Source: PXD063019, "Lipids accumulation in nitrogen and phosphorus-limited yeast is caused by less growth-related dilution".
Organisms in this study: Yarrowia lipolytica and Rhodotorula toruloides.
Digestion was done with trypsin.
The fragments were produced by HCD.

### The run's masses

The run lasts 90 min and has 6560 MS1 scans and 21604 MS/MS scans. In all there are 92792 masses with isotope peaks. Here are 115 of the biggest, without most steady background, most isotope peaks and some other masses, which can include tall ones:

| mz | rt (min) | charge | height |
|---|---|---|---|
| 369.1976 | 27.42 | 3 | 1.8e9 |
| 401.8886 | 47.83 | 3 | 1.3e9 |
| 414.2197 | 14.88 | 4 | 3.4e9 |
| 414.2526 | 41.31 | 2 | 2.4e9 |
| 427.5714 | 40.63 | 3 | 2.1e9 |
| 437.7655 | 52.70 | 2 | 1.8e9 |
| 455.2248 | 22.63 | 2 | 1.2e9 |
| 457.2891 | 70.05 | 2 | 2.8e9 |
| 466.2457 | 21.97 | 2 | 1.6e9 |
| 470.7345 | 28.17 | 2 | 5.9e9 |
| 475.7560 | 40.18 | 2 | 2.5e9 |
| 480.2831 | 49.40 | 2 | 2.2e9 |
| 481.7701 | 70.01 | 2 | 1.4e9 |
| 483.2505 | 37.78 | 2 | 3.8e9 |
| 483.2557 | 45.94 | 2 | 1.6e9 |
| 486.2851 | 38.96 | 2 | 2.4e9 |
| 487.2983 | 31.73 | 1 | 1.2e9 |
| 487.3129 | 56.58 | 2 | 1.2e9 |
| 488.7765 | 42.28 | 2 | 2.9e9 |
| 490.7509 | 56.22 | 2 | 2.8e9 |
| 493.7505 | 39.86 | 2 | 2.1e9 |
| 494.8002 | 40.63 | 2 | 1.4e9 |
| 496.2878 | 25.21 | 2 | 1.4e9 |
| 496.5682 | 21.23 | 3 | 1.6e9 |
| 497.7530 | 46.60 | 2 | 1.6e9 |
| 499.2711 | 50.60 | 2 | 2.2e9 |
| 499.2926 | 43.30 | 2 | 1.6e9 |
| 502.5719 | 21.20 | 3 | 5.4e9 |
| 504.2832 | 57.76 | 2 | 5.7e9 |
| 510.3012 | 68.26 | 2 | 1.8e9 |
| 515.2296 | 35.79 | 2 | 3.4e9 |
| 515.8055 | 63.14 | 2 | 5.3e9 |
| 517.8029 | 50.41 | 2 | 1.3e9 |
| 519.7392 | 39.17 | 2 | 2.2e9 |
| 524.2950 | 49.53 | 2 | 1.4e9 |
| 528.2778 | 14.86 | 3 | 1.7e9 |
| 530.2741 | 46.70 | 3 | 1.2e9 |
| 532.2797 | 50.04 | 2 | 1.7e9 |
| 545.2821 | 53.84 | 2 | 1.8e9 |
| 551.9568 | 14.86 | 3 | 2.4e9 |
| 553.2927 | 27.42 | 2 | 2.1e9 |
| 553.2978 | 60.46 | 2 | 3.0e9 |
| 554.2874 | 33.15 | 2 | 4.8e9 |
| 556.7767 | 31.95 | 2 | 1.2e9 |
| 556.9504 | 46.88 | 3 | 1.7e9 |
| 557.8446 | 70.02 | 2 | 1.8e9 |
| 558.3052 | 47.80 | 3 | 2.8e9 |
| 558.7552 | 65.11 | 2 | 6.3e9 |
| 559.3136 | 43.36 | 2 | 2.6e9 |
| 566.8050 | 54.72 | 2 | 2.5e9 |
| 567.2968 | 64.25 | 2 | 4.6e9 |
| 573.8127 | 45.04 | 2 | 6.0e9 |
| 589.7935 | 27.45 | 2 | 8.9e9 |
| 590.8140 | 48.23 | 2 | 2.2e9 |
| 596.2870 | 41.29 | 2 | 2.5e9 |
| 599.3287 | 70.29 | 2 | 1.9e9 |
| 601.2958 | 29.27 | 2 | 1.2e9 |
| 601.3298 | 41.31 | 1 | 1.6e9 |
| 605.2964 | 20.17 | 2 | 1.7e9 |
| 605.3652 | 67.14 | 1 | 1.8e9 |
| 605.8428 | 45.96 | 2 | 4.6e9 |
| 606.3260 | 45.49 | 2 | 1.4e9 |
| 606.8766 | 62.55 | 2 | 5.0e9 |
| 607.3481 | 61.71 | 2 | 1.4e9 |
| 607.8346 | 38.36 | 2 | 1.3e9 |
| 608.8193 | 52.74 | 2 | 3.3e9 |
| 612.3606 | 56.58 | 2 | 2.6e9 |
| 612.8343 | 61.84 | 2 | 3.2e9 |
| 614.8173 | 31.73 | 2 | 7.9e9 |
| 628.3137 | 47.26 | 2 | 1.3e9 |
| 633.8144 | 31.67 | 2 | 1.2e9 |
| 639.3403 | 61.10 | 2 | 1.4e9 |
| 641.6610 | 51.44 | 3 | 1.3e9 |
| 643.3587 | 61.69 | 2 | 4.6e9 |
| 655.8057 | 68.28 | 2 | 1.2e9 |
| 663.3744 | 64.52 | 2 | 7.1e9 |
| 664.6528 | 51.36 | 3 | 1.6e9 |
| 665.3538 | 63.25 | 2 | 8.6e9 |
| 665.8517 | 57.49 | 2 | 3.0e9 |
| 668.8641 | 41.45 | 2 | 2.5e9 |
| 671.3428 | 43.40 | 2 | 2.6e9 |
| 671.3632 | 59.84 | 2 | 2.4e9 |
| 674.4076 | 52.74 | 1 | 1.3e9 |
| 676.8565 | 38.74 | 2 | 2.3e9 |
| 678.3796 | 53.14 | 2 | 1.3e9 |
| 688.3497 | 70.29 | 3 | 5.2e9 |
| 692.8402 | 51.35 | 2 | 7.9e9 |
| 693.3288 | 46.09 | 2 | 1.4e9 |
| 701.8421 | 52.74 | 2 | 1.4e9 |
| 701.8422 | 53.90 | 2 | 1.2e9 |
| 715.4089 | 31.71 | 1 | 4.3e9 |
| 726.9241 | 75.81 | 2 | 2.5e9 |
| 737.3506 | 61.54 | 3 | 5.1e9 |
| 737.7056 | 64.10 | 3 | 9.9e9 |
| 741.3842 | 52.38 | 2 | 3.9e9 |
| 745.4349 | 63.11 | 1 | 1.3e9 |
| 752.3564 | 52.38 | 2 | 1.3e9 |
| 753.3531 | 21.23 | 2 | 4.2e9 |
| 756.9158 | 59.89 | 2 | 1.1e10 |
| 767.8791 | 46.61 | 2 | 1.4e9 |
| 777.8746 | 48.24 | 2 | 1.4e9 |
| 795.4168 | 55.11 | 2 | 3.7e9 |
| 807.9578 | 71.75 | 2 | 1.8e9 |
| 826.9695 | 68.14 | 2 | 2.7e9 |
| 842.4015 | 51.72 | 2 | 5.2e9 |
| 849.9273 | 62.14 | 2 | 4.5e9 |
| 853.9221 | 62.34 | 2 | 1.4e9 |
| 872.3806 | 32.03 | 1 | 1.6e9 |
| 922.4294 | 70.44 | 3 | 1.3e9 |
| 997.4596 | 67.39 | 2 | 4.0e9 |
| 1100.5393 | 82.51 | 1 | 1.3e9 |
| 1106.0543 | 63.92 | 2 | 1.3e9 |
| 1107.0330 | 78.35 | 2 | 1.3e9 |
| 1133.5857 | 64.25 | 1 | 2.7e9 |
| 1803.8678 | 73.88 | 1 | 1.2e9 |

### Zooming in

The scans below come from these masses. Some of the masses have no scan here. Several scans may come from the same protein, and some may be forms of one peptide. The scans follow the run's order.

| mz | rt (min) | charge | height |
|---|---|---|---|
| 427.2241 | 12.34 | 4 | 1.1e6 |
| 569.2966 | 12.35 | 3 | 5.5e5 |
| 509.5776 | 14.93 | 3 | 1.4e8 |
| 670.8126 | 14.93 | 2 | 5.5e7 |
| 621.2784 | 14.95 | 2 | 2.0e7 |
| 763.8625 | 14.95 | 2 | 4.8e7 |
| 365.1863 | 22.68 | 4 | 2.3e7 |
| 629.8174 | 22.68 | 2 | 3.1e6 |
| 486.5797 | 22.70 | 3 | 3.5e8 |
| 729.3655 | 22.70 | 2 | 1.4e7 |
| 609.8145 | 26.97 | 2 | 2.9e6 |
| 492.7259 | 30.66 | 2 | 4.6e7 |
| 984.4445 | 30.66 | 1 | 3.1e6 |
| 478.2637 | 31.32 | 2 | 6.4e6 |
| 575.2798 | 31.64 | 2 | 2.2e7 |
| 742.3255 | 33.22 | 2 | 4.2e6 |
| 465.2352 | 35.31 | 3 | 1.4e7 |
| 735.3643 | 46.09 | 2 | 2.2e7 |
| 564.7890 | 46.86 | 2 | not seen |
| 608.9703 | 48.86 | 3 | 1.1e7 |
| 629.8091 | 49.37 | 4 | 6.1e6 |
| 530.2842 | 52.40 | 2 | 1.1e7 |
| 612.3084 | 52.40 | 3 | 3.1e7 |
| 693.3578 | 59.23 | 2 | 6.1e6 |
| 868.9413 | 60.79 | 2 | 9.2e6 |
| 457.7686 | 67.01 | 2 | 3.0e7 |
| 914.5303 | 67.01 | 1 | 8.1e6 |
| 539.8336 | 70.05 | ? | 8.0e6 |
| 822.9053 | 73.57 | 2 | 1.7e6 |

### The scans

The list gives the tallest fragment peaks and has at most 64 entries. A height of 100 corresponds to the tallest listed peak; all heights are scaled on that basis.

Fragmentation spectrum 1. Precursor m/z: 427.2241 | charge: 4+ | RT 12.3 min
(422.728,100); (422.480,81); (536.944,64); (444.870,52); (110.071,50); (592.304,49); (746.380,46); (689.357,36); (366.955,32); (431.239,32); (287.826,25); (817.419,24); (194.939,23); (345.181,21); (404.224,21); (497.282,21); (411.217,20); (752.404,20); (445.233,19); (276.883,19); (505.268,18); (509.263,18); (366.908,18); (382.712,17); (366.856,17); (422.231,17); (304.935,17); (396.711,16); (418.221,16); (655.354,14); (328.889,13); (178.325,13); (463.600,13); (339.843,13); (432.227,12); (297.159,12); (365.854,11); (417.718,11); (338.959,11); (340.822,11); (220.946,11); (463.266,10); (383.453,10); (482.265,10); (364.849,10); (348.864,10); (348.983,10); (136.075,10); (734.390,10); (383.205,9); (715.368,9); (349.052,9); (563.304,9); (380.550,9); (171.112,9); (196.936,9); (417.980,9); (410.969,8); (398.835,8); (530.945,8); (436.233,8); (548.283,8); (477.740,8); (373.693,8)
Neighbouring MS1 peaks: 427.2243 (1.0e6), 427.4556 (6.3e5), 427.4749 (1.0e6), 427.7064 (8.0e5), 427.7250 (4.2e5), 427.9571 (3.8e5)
Peak assignments:
| m/z | ion |
|---|---|
| 110.07 | imm H |
| 171.11 | a_2 |
| 297.16 | b_9 3+ |
| 339.84 | b_11 3+ |
| 345.18 | y_6 2+ |
| 373.69 | y_7 2+ |
| 404.22 | y_3 |
| 436.23 | b_9-H2O 2+ |
| 445.23 | b_9 2+ |
| 477.74 | y_9 2+ |
| 505.27 | y_4 |
| 509.26 | b_11 2+ |
| 536.94 | y_16 3+ |
| 592.30 | y_5 |
| 689.36 | y_6 |
| 734.39 | b_8-H2O |
| 746.38 | y_7 |
| 752.40 | b_8 |
| 817.42 | y_8 |
Peptide call: PTARPAASHAGPSTQTR [almost certain, 98%]

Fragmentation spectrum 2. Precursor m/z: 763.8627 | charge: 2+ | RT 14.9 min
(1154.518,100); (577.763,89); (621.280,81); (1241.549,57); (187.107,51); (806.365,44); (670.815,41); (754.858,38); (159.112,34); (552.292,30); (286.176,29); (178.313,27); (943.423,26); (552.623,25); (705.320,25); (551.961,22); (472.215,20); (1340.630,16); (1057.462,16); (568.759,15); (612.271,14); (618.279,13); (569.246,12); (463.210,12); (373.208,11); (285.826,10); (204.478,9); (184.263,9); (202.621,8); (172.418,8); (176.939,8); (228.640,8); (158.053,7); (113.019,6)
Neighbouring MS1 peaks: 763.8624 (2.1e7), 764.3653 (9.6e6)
Peak assignments:
| m/z | ion |
|---|---|
| 159.11 | a_2 |
| 187.11 | b_2 |
| 286.18 | b_3 |
| 373.21 | b_4 |
| 463.21 | y_8-H2O 2+ |
| 472.22 | y_8 2+ |
| 568.76 | y_10-H2O 2+ |
| 569.25 | y_10-NH3 2+ |
| 577.76 | y_10 2+ |
| 612.27 | y_11-H2O 2+ |
| 618.28 | y_5 |
| 621.28 | y_11 2+ |
| 670.82 | y_12 2+ |
| 705.32 | y_6 |
| 754.86 | precursor-H2O 2+ |
| 806.37 | y_7 |
| 943.42 | y_8 |
| 1057.46 | y_9 |
| 1154.52 | y_10 |
| 1241.55 | y_11 |
| 1340.63 | y_12 |
Peptide call: SVVSPNHTSEQGER [almost certain, 99%]

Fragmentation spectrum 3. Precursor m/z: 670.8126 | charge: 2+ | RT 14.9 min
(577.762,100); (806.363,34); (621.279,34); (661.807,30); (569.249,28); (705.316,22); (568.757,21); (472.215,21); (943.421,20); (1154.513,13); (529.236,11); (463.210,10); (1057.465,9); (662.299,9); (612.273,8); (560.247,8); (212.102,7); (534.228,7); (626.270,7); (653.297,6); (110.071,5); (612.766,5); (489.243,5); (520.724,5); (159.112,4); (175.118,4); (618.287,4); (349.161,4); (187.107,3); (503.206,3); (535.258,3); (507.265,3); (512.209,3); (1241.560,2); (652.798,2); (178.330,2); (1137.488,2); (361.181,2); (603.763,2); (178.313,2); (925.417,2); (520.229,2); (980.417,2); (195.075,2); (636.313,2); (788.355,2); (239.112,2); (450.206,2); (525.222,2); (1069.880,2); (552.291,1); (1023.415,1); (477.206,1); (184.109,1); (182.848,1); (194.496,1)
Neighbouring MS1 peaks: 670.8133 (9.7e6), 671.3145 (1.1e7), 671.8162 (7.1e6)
Relative to scan 2, the neutral mass is about 186.10 Da lighter. The two peak together, so the shorter may have broken off the longer in the ion source. The peaks in common include that scan's y_7, y_8, y_8 2+, y_9, y_10, y_10 2+, y_11 and y_11 2+. Shifted by that mass: that scan's b_4 to 187.11 (b_2 here).
Peak assignments:
| m/z | ion |
|---|---|
| 110.07 | imm H |
| 159.11 | a_2 |
| 175.12 | y_1 |
| 184.11 | int PN-CO |
| 187.11 | b_2 |
| 212.10 | int PN |
| 239.11 | int HT |
| 349.16 | int PNH |
| 361.18 | y_3 |
| 450.21 | int PNHT |
| 463.21 | y_8-H2O 2+ |
| 472.22 | y_8 2+ |
| 489.24 | y_4 |
| 507.27 | a_5 |
| 520.23 | y_9-H2O 2+ |
| 520.72 | y_9-NH3 2+ |
| 529.24 | y_9 2+ |
| 535.26 | b_5 |
| 568.76 | y_10-H2O 2+ |
| 569.25 | y_10-NH3 2+ |
| 577.76 | y_10 2+ |
| 612.27 | y_11-H2O 2+ |
| 612.77 | y_11-NH3 2+ |
| 618.29 | y_5 |
| 621.28 | y_11 2+ |
| 636.31 | b_6 |
| 661.81 | precursor-H2O 2+ |
| 662.30 | precursor-NH3 2+ |
| 705.32 | y_6 |
| 788.36 | y_7-H2O |
| 806.36 | y_7 |
| 925.42 | y_8-H2O |
| 943.42 | y_8 |
| 1057.47 | y_9 |
| 1137.49 | y_10-NH3 |
| 1154.51 | y_10 |
| 1241.56 | y_11 |
Peptide call: VSPNHTSEQGER [almost certain, 99%]

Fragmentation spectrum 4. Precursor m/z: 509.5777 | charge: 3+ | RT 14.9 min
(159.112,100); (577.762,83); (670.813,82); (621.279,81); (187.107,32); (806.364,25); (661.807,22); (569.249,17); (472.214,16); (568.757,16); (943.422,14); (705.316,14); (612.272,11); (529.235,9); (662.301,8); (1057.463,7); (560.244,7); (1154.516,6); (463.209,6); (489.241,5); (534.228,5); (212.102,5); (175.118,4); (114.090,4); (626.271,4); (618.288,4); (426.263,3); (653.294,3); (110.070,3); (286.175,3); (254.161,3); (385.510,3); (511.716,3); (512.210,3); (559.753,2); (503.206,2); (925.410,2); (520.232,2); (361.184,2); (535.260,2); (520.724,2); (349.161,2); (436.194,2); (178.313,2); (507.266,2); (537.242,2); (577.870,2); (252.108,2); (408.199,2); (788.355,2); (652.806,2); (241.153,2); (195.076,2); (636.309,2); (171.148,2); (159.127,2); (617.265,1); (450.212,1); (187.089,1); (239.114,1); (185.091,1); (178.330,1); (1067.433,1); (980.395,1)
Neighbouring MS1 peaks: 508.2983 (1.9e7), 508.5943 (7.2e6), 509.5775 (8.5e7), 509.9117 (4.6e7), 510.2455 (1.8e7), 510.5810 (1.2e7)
The same neutral mass as scan 2, in a different charge state and at about the same time. Shared peaks include scan 2's y_7, y_8, y_8 2+, y_9, y_10, y_10 2+, y_11 2+ and y_12 2+.
Peak assignments:
| m/z | ion |
|---|---|
| 110.07 | imm H |
| 159.11 | a_2 |
| 175.12 | y_1 |
| 185.09 | int SP |
| 187.11 | b_2 |
| 212.10 | int PN |
| 239.11 | int HT |
| 252.11 | int NH |
| 286.18 | b_3 |
| 349.16 | int PNH |
| 361.18 | y_3 |
| 436.19 | int SPNH |
| 450.21 | int PNHT |
| 463.21 | y_8-H2O 2+ |
| 472.21 | y_8 2+ |
| 489.24 | y_4 |
| 520.23 | y_9-H2O 2+ |
| 520.72 | y_9-NH3 2+ |
| 529.24 | y_9 2+ |
| 537.24 | int PNHTS |
| 568.76 | y_10-H2O 2+ |
| 569.25 | y_10-NH3 2+ |
| 577.76 | y_10 2+ |
| 612.27 | y_11-H2O 2+ |
| 618.29 | y_5 |
| 621.28 | y_11 2+ |
| 661.81 | y_12-H2O 2+ |
| 662.30 | y_12-NH3 2+ |
| 670.81 | y_12 2+ |
| 705.32 | y_6 |
| 788.36 | y_7-H2O |
| 806.36 | y_7 |
| 925.41 | y_8-H2O |
| 943.42 | y_8 |
| 1057.46 | y_9 |
| 1154.52 | y_10 |
Peptide call: SVVSPNHTSEQGER [almost certain, 99%]

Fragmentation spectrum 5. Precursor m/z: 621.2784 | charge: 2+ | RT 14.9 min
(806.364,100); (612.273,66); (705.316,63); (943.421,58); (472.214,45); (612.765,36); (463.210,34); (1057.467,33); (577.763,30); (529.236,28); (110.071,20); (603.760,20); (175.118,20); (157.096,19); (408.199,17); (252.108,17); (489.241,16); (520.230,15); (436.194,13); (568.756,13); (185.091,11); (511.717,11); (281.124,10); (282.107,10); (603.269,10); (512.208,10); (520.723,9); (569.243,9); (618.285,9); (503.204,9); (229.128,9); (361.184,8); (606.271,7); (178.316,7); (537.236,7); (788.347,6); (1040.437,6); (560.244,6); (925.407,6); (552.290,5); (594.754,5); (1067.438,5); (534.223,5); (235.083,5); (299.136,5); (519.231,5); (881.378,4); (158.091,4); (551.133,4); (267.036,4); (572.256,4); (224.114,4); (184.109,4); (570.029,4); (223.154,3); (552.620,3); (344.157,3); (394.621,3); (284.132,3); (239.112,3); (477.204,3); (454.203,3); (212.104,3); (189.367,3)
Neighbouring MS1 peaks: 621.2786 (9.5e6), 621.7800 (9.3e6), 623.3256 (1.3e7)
Relative to scan 3, this peptide measures about 99.07 Da lighter. The two peak together, so the shorter may have broken off the longer in the ion source. Shared peaks include scan 3's y_5, y_6, y_7, y_8, y_8 2+, y_9, y_9 2+ and y_10 2+. Shifted by that mass: scan 3's b_5 to 436.19 (b_4 here), b_6 to 537.24 (b_5 here).
Peak assignments:
| m/z | ion |
|---|---|
| 110.07 | imm H |
| 157.10 | a_2 |
| 158.09 | y_1-NH3 |
| 175.12 | y_1 |
| 184.11 | int PN-CO |
| 185.09 | b_2 |
| 212.10 | int PN |
| 224.11 | int NH-CO |
| 239.11 | int HT |
| 252.11 | int NH |
| 281.12 | b_3-H2O |
| 282.11 | b_3-NH3 |
| 299.14 | b_3 |
| 344.16 | y_3-NH3 |
| 361.18 | y_3 |
| 408.20 | a_4 |
| 436.19 | b_4 |
| 463.21 | y_8-H2O 2+ |
| 472.21 | y_8 2+ |
| 489.24 | y_4 |
| 519.23 | b_5-H2O |
| 520.23 | y_9-H2O 2+ |
| 520.72 | y_9-NH3 2+ |
| 529.24 | y_9 2+ |
| 534.22 | b_10 2+ |
| 537.24 | b_5 |
| 568.76 | y_10-H2O 2+ |
| 577.76 | y_10 2+ |
| 612.27 | precursor-H2O 2+ |
| 612.77 | precursor-NH3 2+ |
| 618.29 | y_5 |
| 705.32 | y_6 |
| 788.35 | y_7-H2O |
| 806.36 | y_7 |
| 881.38 | b_8 |
| 925.41 | y_8-H2O |
| 943.42 | y_8 |
| 1040.44 | y_9-NH3 |
| 1057.47 | y_9 |
| 1067.44 | b_10 |
Peptide call: SPNHTSEQGER [almost certain, 99%]

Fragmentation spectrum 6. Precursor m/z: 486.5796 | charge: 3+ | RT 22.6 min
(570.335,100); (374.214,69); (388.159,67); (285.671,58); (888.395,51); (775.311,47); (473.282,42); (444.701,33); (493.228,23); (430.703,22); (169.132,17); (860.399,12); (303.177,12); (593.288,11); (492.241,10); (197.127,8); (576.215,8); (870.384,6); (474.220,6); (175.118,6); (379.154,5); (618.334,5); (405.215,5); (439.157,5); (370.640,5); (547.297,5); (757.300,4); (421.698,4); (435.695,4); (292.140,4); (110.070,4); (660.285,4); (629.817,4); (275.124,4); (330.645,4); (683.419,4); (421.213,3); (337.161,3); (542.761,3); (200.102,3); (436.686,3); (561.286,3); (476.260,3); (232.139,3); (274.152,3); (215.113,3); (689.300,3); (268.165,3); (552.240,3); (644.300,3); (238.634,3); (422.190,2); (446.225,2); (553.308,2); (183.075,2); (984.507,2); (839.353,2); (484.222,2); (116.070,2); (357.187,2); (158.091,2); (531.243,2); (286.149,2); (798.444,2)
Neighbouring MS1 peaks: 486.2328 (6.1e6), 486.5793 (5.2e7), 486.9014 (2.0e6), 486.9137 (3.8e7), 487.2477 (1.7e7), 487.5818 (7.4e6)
Peak assignments:
| m/z | ion |
|---|---|
| 110.07 | imm H |
| 158.09 | y_1-NH3 |
| 169.13 | int PV-CO |
| 175.12 | y_1 |
| 183.08 | b_2-NH3 |
| 197.13 | int PV |
| 200.10 | b_2 |
| 215.11 | y_2-NH3 |
| 232.14 | y_2 |
| 268.17 | int PVA |
| 275.12 | int HH |
| 285.67 | y_6 2+ |
| 286.15 | y_3-NH3 |
| 303.18 | y_3 |
| 330.65 | b_6 2+ |
| 337.16 | b_3 |
| 357.19 | y_4-NH3 |
| 374.21 | y_4 |
| 379.15 | b_7-H2O 2+ |
| 388.16 | b_7 2+ |
| 435.70 | b_8-H2O 2+ |
| 439.16 | int HGED |
| 444.70 | b_8 2+ |
| 446.23 | a_4 |
| 473.28 | y_5 |
| 474.22 | b_4 |
| 484.22 | b_9-H2O 2+ |
| 493.23 | b_9 2+ |
| 531.24 | b_5 |
| 542.76 | b_10 2+ |
| 553.31 | y_6-NH3 |
| 561.29 | y_11 2+ |
| 570.34 | y_6 |
| 629.82 | y_12 2+ |
| 660.29 | b_6 |
| 683.42 | y_7 |
| 757.30 | b_7-H2O |
| 775.31 | b_7 |
| 798.44 | y_8 |
| 860.40 | a_8 |
| 870.38 | b_8-H2O |
| 888.40 | b_8 |
| 984.51 | y_10 |
Peptide call: AQHHGEDLPVAAGR [almost certain, 99%]

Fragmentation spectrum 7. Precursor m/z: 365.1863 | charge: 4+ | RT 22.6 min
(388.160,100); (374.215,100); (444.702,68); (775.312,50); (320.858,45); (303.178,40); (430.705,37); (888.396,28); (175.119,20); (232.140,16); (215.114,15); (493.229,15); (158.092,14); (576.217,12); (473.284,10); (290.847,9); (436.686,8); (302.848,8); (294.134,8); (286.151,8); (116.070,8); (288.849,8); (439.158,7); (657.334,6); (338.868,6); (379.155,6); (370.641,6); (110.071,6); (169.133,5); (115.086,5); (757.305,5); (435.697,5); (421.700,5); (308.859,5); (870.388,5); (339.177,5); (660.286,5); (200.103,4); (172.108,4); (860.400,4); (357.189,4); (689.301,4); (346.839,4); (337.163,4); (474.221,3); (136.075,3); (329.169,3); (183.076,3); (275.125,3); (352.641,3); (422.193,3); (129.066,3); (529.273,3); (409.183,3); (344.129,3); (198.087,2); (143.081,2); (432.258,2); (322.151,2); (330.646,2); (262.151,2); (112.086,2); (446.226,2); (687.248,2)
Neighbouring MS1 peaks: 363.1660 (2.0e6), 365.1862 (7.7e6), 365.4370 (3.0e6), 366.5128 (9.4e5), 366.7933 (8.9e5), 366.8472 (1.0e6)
The same neutral mass as scan 6, in a different charge state and at about the same time. Shared peaks include that scan's b_8, b_8 2+, b_9 2+, y_1, y_2, y_3, y_4 and y_5.
Peak assignments:
| m/z | ion |
|---|---|
| 110.07 | imm H |
| 112.09 | imm R-NH3 |
| 115.09 | int AA-CO |
| 129.07 | int AG |
| 143.08 | int AA |
| 158.09 | y_1-NH3 |
| 172.11 | a_2 |
| 175.12 | y_1 |
| 183.08 | b_2-NH3 |
| 200.10 | b_2 |
| 215.11 | y_2-NH3 |
| 232.14 | y_2 |
| 275.13 | int HH |
| 286.15 | y_3-NH3 |
| 303.18 | y_3 |
| 330.65 | b_6 2+ |
| 337.16 | b_3 |
| 357.19 | y_4-NH3 |
| 374.22 | y_4 |
| 379.16 | b_7-H2O 2+ |
| 388.16 | b_7 2+ |
| 435.70 | b_8-H2O 2+ |
| 439.16 | int HGED |
| 444.70 | b_8 2+ |
| 446.23 | a_4 |
| 473.28 | y_5 |
| 474.22 | b_4 |
| 493.23 | b_9 2+ |
| 660.29 | b_6 |
| 757.31 | b_7-H2O |
| 775.31 | b_7 |
| 860.40 | a_8 |
| 870.39 | b_8-H2O |
| 888.40 | b_8 |
Peptide call: AQHHGEDLPVAAGR [almost certain, 99%]

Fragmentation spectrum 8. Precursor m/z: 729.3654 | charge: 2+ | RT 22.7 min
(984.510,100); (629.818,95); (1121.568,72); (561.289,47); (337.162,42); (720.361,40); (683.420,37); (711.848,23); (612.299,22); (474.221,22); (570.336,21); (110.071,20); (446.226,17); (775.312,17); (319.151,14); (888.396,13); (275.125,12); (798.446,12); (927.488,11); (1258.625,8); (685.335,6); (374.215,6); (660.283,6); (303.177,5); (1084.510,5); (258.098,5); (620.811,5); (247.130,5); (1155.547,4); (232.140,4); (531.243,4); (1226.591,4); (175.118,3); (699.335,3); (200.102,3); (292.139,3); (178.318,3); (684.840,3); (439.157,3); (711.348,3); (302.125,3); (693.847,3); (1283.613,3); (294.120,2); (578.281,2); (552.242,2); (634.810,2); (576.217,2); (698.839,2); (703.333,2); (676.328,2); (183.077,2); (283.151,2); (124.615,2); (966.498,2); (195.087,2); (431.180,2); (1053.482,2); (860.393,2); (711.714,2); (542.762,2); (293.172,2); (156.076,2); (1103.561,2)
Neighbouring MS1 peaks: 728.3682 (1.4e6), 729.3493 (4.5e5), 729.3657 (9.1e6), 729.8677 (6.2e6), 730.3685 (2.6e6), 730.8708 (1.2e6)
Same neutral mass as scan 7, at another charge and at about the same time. Recurring here: scan 7's b_4, b_6, b_7, b_8, y_1, y_2, y_3 and y_4.
Peak assignments:
| m/z | ion |
|---|---|
| 110.07 | imm H |
| 175.12 | y_1 |
| 183.08 | b_2-NH3 |
| 195.09 | int HG |
| 200.10 | b_2 |
| 232.14 | y_2 |
| 247.13 | int HH-CO |
| 275.13 | int HH |
| 303.18 | y_3 |
| 319.15 | b_3-H2O |
| 337.16 | b_3 |
| 374.22 | y_4 |
| 439.16 | int HGED |
| 446.23 | a_4 |
| 474.22 | b_4 |
| 531.24 | b_5 |
| 542.76 | b_10 2+ |
| 561.29 | y_11 2+ |
| 570.34 | y_6 |
| 578.28 | b_11 2+ |
| 620.81 | y_12-H2O 2+ |
| 629.82 | y_12 2+ |
| 660.28 | b_6 |
| 683.42 | y_7 |
| 684.84 | y_13-H2O 2+ |
| 685.34 | y_13-NH3 2+ |
| 693.85 | y_13 2+ |
| 720.36 | precursor-H2O 2+ |
| 775.31 | b_7 |
| 798.45 | y_8 |
| 888.40 | b_8 |
| 927.49 | y_9 |
| 966.50 | y_10-H2O |
| 984.51 | y_10 |
| 1084.51 | b_10 |
| 1103.56 | y_11-H2O |
| 1121.57 | y_11 |
| 1155.55 | b_11 |
| 1226.59 | b_12 |
| 1258.63 | y_12 |
| 1283.61 | b_13 |
Peptide call: AQHHGEDLPVAAGR [almost certain, 99%]

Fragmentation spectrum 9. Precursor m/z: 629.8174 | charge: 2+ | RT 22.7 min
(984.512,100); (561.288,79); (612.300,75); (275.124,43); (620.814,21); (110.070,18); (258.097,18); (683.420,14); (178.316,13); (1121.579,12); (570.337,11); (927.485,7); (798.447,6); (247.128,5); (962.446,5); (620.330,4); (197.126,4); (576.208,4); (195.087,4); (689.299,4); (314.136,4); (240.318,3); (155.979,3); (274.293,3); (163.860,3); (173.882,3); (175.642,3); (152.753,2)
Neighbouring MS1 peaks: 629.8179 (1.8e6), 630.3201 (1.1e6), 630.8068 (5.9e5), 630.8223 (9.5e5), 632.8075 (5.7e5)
Against scan 7, the neutral mass is about 199.10 Da lighter. The two peak together, so the shorter may have broken off the longer in the ion source. Shifted by that mass: that scan's b_4 to 275.12 (b_2 here), b_7 to 576.21 (b_5 here), b_8 to 689.30 (b_6 here).
Peak assignments:
| m/z | ion |
|---|---|
| 110.07 | imm H |
| 195.09 | int HG |
| 197.13 | int PV |
| 247.13 | a_2 |
| 275.12 | b_2 |
| 314.14 | b_3-H2O |
| 561.29 | y_11 2+ |
| 570.34 | y_6 |
| 576.21 | b_5 |
| 620.81 | precursor-H2O 2+ |
| 683.42 | y_7 |
| 689.30 | b_6 |
| 798.45 | y_8 |
| 927.49 | y_9 |
| 984.51 | y_10 |
| 1121.58 | y_11 |
Peptide call: HHGEDLPVAAGR [almost certain, 99%]

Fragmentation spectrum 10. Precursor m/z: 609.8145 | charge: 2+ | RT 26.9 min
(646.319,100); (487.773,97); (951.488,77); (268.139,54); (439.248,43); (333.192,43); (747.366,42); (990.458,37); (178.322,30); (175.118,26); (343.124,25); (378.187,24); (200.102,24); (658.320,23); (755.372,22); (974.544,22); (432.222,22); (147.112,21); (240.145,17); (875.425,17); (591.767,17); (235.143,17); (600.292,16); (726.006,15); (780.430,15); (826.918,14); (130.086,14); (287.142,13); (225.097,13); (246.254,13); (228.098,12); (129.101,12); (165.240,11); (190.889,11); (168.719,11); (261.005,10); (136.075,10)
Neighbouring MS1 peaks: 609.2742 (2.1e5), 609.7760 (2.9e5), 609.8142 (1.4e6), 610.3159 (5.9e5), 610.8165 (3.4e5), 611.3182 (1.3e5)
Peak assignments:
| m/z | ion |
|---|---|
| 175.12 | y_1 |
| 240.15 | a_2 |
| 268.14 | b_2 |
| 378.19 | y_7 2+ |
| 432.22 | y_4 |
| 658.32 | y_6 |
| 755.37 | y_7 |
| 951.49 | y_9 |
Peptide call: (pyro)-QRPVPPEAGER [almost certain, 99%]

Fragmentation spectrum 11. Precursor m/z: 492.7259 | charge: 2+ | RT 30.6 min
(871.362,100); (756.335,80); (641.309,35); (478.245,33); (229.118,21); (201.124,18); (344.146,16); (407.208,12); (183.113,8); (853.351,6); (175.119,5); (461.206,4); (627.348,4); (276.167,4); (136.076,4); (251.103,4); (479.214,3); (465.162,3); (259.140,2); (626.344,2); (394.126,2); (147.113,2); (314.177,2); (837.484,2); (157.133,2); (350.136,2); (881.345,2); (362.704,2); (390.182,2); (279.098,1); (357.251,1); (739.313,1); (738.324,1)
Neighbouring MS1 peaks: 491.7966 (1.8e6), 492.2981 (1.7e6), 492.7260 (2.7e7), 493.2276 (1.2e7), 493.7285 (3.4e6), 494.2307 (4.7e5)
Peak assignments:
| m/z | ion |
|---|---|
| 136.08 | imm Y |
| 175.12 | y_1 |
| 201.12 | a_2 |
| 229.12 | b_2 |
| 251.10 | int DY-CO |
| 259.14 | y_2-NH3 |
| 276.17 | y_2 |
| 279.10 | int DY |
| 344.15 | b_3 |
| 350.14 | int DYA |
| 390.18 | y_3-NH3 |
| 394.13 | int DDY |
| 407.21 | y_3 |
| 465.16 | int DDYA |
| 478.25 | y_4 |
| 641.31 | y_5 |
| 738.32 | y_6-H2O |
| 739.31 | y_6-NH3 |
| 756.34 | y_6 |
| 853.35 | y_7-H2O |
| 871.36 | y_7 |
Peptide call: IDDYAMTR [almost certain, 99%]

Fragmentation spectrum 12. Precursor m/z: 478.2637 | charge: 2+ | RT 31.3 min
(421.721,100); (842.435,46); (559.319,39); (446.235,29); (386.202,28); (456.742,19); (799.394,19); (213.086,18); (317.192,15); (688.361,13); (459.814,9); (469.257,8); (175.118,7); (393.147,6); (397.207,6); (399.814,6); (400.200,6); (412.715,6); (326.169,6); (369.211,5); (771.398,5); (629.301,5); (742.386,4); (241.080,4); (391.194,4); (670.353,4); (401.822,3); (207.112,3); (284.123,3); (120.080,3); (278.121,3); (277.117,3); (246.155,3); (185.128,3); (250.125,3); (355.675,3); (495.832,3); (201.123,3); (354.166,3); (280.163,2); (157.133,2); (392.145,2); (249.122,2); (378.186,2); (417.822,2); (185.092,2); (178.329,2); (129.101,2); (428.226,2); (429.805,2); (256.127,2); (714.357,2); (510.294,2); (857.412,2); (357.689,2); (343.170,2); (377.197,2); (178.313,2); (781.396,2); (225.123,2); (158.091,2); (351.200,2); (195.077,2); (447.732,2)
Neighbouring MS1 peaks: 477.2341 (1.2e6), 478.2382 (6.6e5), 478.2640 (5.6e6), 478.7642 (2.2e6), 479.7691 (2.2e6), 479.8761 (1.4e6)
Peak assignments:
| m/z | ion |
|---|---|
| 158.09 | y_1-NH3 |
| 175.12 | y_1 |
| 185.09 | int SP |
| 201.12 | int LS |
| 280.16 | y_5 2+ |
| 284.12 | int GPE |
| 369.21 | a_4 |
| 397.21 | b_4 |
| 412.72 | y_8-H2O 2+ |
| 421.72 | y_8 2+ |
| 428.23 | y_4-H2O |
| 446.24 | y_4 |
| 469.26 | precursor-H2O 2+ |
| 510.29 | b_5 |
| 559.32 | y_5 |
| 670.35 | y_6-H2O |
| 688.36 | y_6 |
| 842.44 | y_8 |
Peptide call: IGPELSPSR [about even, 60%]; or IGEPLSPSR [less likely, 10%]

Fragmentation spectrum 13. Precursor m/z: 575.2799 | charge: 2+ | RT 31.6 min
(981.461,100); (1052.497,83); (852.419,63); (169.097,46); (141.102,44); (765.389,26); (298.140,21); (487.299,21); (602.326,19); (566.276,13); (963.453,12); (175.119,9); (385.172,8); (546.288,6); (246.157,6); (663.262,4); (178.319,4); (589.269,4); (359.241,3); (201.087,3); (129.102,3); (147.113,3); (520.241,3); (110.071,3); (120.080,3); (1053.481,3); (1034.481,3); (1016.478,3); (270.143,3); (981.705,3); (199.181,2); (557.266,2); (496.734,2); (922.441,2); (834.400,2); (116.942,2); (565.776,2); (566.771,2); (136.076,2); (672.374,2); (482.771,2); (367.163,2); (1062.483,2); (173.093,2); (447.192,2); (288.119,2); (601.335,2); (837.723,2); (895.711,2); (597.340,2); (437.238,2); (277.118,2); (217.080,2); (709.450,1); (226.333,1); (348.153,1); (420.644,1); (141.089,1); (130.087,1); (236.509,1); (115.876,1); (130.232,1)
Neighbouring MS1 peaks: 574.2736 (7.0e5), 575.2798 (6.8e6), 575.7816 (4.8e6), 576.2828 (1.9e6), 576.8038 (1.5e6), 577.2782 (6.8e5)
Peak assignments:
| m/z | ion |
|---|---|
| 136.08 | imm Y |
| 141.10 | a_2 |
| 169.10 | b_2 |
| 173.09 | int AE-CO |
| 175.12 | y_1 |
| 201.09 | int AE |
| 217.08 | int ES |
| 246.16 | y_2 |
| 270.14 | a_3 |
| 288.12 | int AES |
| 298.14 | b_3 |
| 359.24 | y_3 |
| 367.16 | b_4-H2O |
| 385.17 | b_4 |
| 487.30 | y_4 |
| 520.24 | int YDQL |
| 566.28 | precursor-H2O 2+ |
| 566.77 | precursor-NH3 2+ |
| 602.33 | y_5 |
| 663.26 | b_6 |
| 765.39 | y_6 |
| 852.42 | y_7 |
| 963.45 | y_8-H2O |
| 981.46 | y_8 |
| 1034.48 | y_9-H2O |
| 1052.50 | y_9 |
Peptide call: PAESYDQLAR [almost certain, 99%]

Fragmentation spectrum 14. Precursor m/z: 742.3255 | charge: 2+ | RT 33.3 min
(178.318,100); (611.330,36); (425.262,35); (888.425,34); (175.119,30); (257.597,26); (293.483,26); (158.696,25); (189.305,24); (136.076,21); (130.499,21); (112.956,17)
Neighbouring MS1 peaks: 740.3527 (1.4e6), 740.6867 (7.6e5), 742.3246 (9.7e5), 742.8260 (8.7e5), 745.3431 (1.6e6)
Peak assignments:
| m/z | ion |
|---|---|
| 136.08 | imm Y |
| 175.12 | y_1 |
| 425.26 | y_3 |
| 611.33 | y_5 |
| 888.43 | y_7 |
Peptide call: DTYSENYADLHR [highly likely, 85%]

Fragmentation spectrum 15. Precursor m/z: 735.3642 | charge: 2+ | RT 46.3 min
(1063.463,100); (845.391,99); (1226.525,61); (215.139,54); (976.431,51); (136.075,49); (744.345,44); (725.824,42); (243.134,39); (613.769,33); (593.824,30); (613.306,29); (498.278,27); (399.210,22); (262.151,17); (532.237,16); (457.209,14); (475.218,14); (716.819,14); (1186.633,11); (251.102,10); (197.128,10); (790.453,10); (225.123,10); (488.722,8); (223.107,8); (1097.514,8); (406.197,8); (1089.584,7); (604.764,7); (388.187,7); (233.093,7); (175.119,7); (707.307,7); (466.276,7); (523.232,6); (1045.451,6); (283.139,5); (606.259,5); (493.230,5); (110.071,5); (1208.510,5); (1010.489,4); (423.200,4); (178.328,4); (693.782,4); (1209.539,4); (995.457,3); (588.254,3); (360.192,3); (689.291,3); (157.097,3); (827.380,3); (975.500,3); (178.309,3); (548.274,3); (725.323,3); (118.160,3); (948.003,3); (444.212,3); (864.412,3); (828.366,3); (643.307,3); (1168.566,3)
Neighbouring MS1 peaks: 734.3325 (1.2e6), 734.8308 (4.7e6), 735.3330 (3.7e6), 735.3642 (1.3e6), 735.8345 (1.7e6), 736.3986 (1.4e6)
Peak assignments:
| m/z | ion |
|---|---|
| 175.12 | y_1 |
| 262.15 | y_2 |
| 1010.49 | y_9 |
| 1097.51 | y_10 |
| 1168.57 | y_11 |
Peptide call: LSTASDNATFLSSR [about even, 60%]; or LTSASDNATFLSSR [less likely, 10%]

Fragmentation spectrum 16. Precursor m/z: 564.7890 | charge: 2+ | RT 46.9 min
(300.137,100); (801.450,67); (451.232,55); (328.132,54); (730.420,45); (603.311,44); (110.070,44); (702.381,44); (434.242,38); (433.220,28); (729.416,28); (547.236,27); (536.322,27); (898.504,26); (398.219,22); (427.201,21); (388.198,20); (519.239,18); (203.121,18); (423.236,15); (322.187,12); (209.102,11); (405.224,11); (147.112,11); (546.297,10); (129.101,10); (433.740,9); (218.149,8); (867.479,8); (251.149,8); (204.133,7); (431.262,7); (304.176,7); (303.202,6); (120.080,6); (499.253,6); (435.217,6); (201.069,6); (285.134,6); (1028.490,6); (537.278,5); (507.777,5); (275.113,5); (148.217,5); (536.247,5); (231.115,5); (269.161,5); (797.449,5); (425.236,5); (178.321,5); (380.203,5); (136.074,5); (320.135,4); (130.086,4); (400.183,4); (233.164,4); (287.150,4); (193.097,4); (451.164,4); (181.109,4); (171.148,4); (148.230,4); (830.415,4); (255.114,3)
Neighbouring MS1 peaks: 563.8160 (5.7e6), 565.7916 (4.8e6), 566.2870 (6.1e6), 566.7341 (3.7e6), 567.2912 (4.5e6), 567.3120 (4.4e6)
Peak assignments:
| m/z | ion |
|---|---|
| 129.10 | y_1-H2O |
| 130.09 | y_1-NH3 |
| 147.11 | y_1 |
| 201.07 | a_1 |
| 204.13 | y_2 |
| 300.14 | a_2 |
| 303.20 | y_3 |
| 328.13 | b_2 |
| 427.20 | b_3 |
| 431.26 | y_5 |
| 546.30 | y_6 |
| 603.31 | y_7 |
| 702.38 | y_8 |
| 801.45 | y_9 |
Peptide call: C(nem)VVVGDGAVGK [almost certain, 99%]

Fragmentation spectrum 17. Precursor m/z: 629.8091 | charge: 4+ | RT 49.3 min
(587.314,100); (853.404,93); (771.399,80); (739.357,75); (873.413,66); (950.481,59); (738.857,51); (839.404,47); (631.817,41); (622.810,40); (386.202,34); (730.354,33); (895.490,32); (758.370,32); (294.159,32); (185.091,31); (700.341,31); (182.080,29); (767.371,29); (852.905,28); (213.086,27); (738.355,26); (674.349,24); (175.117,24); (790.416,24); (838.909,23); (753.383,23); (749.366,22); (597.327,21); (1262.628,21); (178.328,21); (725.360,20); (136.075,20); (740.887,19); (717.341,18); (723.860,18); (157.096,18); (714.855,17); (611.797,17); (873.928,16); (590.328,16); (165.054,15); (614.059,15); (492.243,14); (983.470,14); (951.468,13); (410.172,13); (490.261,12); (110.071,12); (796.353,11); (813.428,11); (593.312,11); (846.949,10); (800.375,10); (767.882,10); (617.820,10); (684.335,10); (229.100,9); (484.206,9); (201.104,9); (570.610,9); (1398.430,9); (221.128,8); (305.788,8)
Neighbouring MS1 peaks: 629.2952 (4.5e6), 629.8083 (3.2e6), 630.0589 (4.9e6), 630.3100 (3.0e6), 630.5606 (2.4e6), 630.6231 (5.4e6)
Peak assignments:
| m/z | ion |
|---|---|
| 110.07 | imm H |
| 157.10 | int PS-CO |
| 175.12 | y_1 |
| 185.09 | int PS |
| 213.09 | int PD |
| 294.16 | y_5 2+ |
| 386.20 | y_7 2+ |
| 484.21 | int PSSPD |
| 490.26 | y_4 |
| 492.24 | y_9 2+ |
| 587.31 | y_5 |
| 622.81 | b_10-H2O 2+ |
| 631.82 | b_10 2+ |
| 674.35 | y_6 |
| 700.34 | b_5 |
| 714.86 | b_12-H2O 2+ |
| 723.86 | b_12 2+ |
| 753.38 | y_7-H2O |
| 758.37 | b_13-H2O 2+ |
| 767.37 | b_13 2+ |
| 771.40 | y_7 |
| 813.43 | b_6 |
| 839.40 | precursor 3+ |
| 873.41 | b_15 2+ |
| 950.48 | b_7 |
| 983.47 | y_9 |
| 1262.63 | b_10 |
Peptide call: RIWEDIHPSQPSSPDPSPSLDR [almost certain, 99%]

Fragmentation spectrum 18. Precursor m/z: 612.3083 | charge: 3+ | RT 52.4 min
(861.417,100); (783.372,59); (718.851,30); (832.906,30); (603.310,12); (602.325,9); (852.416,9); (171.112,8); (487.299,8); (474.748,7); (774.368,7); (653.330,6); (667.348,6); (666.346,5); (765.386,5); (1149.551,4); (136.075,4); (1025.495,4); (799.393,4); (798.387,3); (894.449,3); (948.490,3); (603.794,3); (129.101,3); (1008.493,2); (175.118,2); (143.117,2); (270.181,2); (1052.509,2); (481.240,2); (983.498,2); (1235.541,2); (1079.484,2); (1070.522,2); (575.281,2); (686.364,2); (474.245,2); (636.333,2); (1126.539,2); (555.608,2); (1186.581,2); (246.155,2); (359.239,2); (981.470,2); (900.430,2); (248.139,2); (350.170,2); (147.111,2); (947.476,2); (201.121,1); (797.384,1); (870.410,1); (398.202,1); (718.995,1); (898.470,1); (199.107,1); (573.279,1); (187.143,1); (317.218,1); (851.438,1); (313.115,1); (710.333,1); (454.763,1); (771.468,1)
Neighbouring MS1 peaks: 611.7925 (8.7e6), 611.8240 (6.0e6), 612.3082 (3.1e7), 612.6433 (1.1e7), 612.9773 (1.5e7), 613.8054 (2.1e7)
Against scan 13, the neutral mass is about 685.36 Da heavier. Shared peaks include scan 13's y_2, y_3, y_4, y_5, y_6, y_7, y_8 and y_9. Shifted by that mass: that scan's b_3 to 983.50 (b_9 here), b_4 to 1070.52 (b_10 here).
Peak assignments:
| m/z | ion |
|---|---|
| 136.08 | imm Y |
| 143.12 | a_2 |
| 171.11 | b_2 |
| 175.12 | y_1 |
| 246.16 | y_2 |
| 270.18 | b_3 |
| 359.24 | y_3 |
| 487.30 | y_4 |
| 555.61 | y_14 3+ |
| 575.28 | y_10 2+ |
| 602.33 | y_5 |
| 653.33 | y_11 2+ |
| 686.36 | b_6 |
| 710.33 | y_12-NH3 2+ |
| 718.85 | y_12 2+ |
| 765.39 | y_6 |
| 774.37 | y_13-H2O 2+ |
| 783.37 | y_13 2+ |
| 832.91 | y_14 2+ |
| 852.42 | y_7 |
| 861.42 | y_15 2+ |
| 981.47 | y_8 |
| 983.50 | b_9 |
| 1052.51 | y_9 |
| 1070.52 | b_10 |
| 1149.55 | y_10 |
Peptide call: LGVEMRPAESYDQLAR [almost certain, 99%]

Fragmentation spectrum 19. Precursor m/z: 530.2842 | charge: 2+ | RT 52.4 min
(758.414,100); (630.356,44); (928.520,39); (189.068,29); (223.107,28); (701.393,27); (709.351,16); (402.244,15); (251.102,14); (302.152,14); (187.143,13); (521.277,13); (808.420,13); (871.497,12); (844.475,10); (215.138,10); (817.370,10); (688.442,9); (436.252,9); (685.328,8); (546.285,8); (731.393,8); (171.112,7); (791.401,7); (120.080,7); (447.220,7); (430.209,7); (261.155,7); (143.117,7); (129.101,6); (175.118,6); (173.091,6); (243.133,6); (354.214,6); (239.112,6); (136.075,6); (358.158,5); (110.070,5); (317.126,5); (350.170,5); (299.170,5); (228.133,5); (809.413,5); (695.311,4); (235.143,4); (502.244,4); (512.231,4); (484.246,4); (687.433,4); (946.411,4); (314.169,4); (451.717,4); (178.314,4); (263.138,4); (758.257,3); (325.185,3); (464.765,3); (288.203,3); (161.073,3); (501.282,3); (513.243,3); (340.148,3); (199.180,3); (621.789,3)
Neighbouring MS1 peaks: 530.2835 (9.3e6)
Peak assignments:
| m/z | ion |
|---|---|
| 143.12 | int GL-CO |
| 161.07 | a_2 |
| 171.11 | int GL |
| 175.12 | y_1 |
| 189.07 | b_2 |
| 228.13 | int GLG |
| 288.20 | y_2 |
| 299.17 | int GLGA |
| 302.15 | b_3 |
| 402.24 | y_4 |
| 430.21 | b_5 |
| 436.25 | y_9 2+ |
| 464.77 | y_10 2+ |
| 521.28 | precursor-H2O 2+ |
| 630.36 | y_6 |
| 701.39 | y_7 |
| 758.41 | y_8 |
| 871.50 | y_9 |
| 928.52 | y_10 |
Peptide call: MGLGAVEGGLR [almost certain, 99%]

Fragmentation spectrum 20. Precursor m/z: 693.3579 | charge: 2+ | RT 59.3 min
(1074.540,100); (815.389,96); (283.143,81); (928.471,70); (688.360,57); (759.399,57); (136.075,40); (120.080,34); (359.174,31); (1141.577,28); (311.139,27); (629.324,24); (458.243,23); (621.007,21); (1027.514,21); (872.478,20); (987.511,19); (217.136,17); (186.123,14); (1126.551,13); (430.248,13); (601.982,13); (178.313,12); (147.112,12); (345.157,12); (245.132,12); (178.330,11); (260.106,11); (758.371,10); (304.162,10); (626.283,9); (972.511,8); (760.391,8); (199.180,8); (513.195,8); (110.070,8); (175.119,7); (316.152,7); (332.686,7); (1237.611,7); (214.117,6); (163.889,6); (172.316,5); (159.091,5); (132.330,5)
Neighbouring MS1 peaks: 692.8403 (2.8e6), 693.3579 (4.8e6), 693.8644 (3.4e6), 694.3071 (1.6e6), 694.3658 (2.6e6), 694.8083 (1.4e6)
Peak assignments: no assignments
Peptide call: no reliable match
Some peaks fit a peptide that may have been co-isolated: FYSDLAGAENAVK (2+, m/z 692.84): y_1 147.11, b_2 311.14, b_4 513.20, b_5 626.28, y_7 688.36, y_8 759.40, y_9 872.48, y_10 987.51, y_11 1074.54, y_12 1237.61

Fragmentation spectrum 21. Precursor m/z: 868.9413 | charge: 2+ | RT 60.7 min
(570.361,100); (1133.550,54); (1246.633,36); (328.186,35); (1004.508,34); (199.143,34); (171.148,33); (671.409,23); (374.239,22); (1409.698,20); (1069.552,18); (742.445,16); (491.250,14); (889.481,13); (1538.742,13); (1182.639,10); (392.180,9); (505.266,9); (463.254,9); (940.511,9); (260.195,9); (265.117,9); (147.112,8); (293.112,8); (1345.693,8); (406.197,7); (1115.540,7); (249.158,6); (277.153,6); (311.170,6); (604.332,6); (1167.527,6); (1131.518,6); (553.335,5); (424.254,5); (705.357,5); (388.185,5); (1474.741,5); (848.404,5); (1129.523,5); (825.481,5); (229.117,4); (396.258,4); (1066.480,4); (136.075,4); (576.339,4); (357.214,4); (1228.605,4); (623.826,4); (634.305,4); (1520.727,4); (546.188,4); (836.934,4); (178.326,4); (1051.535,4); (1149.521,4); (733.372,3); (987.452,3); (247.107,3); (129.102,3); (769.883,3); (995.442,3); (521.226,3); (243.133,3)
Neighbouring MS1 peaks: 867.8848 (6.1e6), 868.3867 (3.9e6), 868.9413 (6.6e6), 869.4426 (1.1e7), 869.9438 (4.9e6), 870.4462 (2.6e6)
Peak assignments:
| m/z | ion |
|---|---|
| 129.10 | y_1-H2O |
| 136.08 | imm Y |
| 147.11 | y_1 |
| 171.15 | a_2 |
| 199.14 | b_2 |
| 229.12 | int VE |
| 243.13 | int LE |
| 249.16 | int YL-CO |
| 260.20 | y_2 |
| 265.12 | int EY-CO |
| 277.15 | int YL |
| 293.11 | int EY |
| 311.17 | int PVN |
| 328.19 | b_3 |
| 357.21 | y_3-NH3 |
| 374.24 | y_3 |
| 388.19 | int EYL-H2O |
| 392.18 | int VEY |
| 406.20 | int EYL |
| 424.25 | int PVNL |
| 463.25 | a_4 |
| 491.25 | b_4 |
| 505.27 | int VEYL |
| 521.23 | int YLED |
| 553.34 | y_5-NH3 |
| 570.36 | y_5 |
| 576.34 | a_5 |
| 604.33 | b_5 |
| 623.83 | y_11 2+ |
| 671.41 | y_6 |
| 705.36 | y_12 2+ |
| 733.37 | b_6 |
| 742.45 | y_7 |
| 769.88 | y_13 2+ |
| 825.48 | y_8-CH4SO |
| 848.40 | b_7 |
| 889.48 | y_8 |
| 940.51 | y_9-CH4SO |
| 995.44 | b_8 |
| 1004.51 | y_9 |
| 1066.48 | b_9 |
| 1069.55 | y_10-CH4SO |
| 1115.54 | y_10-H2O |
| 1133.55 | y_10 |
| 1149.52 | b_10-H2O |
| 1167.53 | b_10 |
| 1182.64 | y_11-CH4SO |
| 1246.63 | y_11 |
| 1345.69 | y_12-CH4SO |
| 1409.70 | y_12 |
| 1474.74 | y_13-CH4SO |
| 1520.73 | y_13-H2O |
| 1538.74 | y_13 |
Peptide call: VVEYLEDM(ox)ATPVNLK [almost certain, 99%]

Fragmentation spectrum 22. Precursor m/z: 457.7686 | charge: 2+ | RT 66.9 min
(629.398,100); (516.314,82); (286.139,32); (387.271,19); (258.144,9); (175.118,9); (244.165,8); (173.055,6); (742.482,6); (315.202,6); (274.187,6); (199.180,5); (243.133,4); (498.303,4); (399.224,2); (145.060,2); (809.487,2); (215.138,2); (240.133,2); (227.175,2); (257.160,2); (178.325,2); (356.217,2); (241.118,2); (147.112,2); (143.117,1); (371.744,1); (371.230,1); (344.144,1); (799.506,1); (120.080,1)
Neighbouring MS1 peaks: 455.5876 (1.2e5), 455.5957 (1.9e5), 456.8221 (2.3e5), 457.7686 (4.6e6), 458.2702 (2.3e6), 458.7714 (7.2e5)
Peak assignments:
| m/z | ion |
|---|---|
| 145.06 | a_2 |
| 173.06 | b_2 |
| 175.12 | y_1 |
| 199.18 | int LI-CO |
| 215.14 | int IE-CO |
| 227.18 | int LI |
| 243.13 | int IE |
| 257.16 | y_2-NH3 |
| 258.14 | a_3 |
| 274.19 | y_2 |
| 286.14 | b_3 |
| 315.20 | y_5 2+ |
| 356.22 | int LIE |
| 371.23 | a_4 |
| 371.74 | y_6 2+ |
| 387.27 | y_3 |
| 399.22 | b_4 |
| 498.30 | y_4-H2O |
| 516.31 | y_4 |
| 629.40 | y_5 |
| 742.48 | y_6 |
| 799.51 | y_7 |
Peptide call: DGLIELVR [almost certain, 99%]

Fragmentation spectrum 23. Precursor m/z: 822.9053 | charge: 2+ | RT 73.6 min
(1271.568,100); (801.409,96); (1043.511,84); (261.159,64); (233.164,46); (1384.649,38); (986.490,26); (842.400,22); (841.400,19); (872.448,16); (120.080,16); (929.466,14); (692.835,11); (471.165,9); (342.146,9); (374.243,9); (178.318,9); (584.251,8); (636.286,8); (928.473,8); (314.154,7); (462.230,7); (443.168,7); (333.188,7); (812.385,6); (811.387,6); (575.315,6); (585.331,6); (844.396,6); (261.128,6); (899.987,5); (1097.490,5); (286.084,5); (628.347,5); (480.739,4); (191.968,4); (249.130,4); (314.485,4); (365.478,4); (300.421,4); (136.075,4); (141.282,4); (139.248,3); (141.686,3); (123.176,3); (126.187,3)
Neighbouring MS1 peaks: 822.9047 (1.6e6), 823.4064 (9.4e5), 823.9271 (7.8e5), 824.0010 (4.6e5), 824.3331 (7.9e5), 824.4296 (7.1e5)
Peak assignments:
| m/z | ion |
|---|---|
| 120.08 | imm F |
| 233.16 | a_2 |
| 261.16 | b_2 |
| 286.08 | int C(nem)G |
| 314.15 | int IC(nem)-CO |
| 333.19 | y_3 |
| 342.15 | int IC(nem) |
| 374.24 | b_3 |
| 462.23 | y_4 |
| 575.32 | y_5 |
| 636.29 | y_12 2+ |
| 692.84 | y_13 2+ |
| 801.41 | y_7 |
| 844.40 | b_8 |
| 872.45 | y_8 |
| 929.47 | y_9 |
| 986.49 | y_10 |
| 1043.51 | y_11 |
| 1271.57 | y_12 |
| 1384.65 | y_13 |
Peptide call: FLIC(nem)GGGAPEIEASR [almost certain, 99%]

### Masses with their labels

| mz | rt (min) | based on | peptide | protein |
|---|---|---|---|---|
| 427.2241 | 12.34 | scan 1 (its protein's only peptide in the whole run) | PTARPAASHAGPSTQTR | RHTO0S13e01882g1_1 (A0A061BA26) (rests on one peptide) |
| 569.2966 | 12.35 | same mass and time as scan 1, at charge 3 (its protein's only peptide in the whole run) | PTARPAASHAGPSTQTR | RHTO0S13e01882g1_1 (A0A061BA26) (rests on one peptide) |
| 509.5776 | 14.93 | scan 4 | SVVSPNHTSEQGER | RHTO0S01e04676g1_1 (A0A061ADN6) |
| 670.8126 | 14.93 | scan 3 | VSPNHTSEQGER | RHTO0S01e04676g1_1 (A0A061ADN6) |
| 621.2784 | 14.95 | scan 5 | SPNHTSEQGER | RHTO0S01e04676g1_1 (A0A061ADN6) |
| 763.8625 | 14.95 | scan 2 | SVVSPNHTSEQGER | RHTO0S01e04676g1_1 (A0A061ADN6) |
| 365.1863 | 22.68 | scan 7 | AQHHGEDLPVAAGR | RHTO0S01e04676g1_1 (A0A061ADN6) |
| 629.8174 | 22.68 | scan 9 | HHGEDLPVAAGR | RHTO0S01e04676g1_1 (A0A061ADN6) |
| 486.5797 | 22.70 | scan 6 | AQHHGEDLPVAAGR | RHTO0S01e04676g1_1 (A0A061ADN6) |
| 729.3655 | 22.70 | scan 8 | AQHHGEDLPVAAGR | RHTO0S01e04676g1_1 (A0A061ADN6) |
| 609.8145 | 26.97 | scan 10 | (pyro)-QRPVPPEAGER | Cell division control protein 42 (A0A061BLP8) |
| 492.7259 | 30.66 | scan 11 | IDDYAMTR | T-complex protein 1 subunit delta (A0A0K3CG38) |
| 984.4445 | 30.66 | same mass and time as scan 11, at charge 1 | IDDYAMTR | T-complex protein 1 subunit delta (A0A0K3CG38) |
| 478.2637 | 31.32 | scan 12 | IGPELSPSR (uncertain) | - |
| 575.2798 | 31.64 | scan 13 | PAESYDQLAR | Glyoxylate reductase (A0A2S9ZYM4) |
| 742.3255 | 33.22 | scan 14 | DTYSENYADLHR | Arginine methyl transferase (A0A0K3CK60) |
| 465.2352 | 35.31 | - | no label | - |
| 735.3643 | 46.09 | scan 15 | LSTASDNATFLSSR (uncertain) | Arginine methyl transferase (A0A0K3CK60), if the peptide is right |
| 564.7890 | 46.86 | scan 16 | C(nem)VVVGDGAVGK | Cell division control protein 42 (A0A061BLP8) |
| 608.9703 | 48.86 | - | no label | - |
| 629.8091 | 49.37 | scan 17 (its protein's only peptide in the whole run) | RIWEDIHPSQPSSPDPSPSLDR | EH domain-containing protein (A0A2T0A7C4) (rests on one peptide) |
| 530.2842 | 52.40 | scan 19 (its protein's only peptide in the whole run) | MGLGAVEGGLR | Phospholipid/glycerol acyltransferase domain-containing protein (A0A2S9ZX95) (rests on one peptide) |
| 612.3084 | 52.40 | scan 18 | LGVEMRPAESYDQLAR | Glyoxylate reductase (A0A2S9ZYM4) |
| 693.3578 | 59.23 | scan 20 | no label | - |
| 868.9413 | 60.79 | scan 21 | VVEYLEDM(ox)ATPVNLK | T-complex protein 1 subunit delta (A0A0K3CG38) |
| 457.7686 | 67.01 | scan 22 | DGLIELVR | Glyoxylate reductase (A0A2S9ZYM4) |
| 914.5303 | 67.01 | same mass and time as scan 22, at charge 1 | DGLIELVR | Glyoxylate reductase (A0A2S9ZYM4) |
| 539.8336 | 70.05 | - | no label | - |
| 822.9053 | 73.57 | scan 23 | FLIC(nem)GGGAPEIEASR | T-complex protein 1 subunit delta (A0A0K3CG38) |

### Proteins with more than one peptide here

- Scans 2, 3, 4, 5, 6, 7, 8 and 9: 5 peptides of RHTO0S01e04676g1_1 (RHTO0S_01e04676g, A0A061ADN6). These scans cover residues 10-23 and 92-105 of its 160 residues.
- Scans 10 and 16: 2 peptides of Cell division control protein 42 (FGENESH: predicted gene_7.353, A0A061BLP8). These scans cover residues 6-16 and 134-144 of its 191 residues.
- Scans 11, 21 and 23: 3 peptides of T-complex protein 1 subunit delta (FGENESH: predicted gene_7.144, A0A0K3CG38). These scans cover residues 143-157, 420-434 and 532-539 of its 539 residues.
- Scans 13, 18 and 22: 3 peptides of Glyoxylate reductase (AAT19DRAFT_11036, A0A2S9ZYM4). These scans cover residues 29-36 and 215-230 of its 354 residues.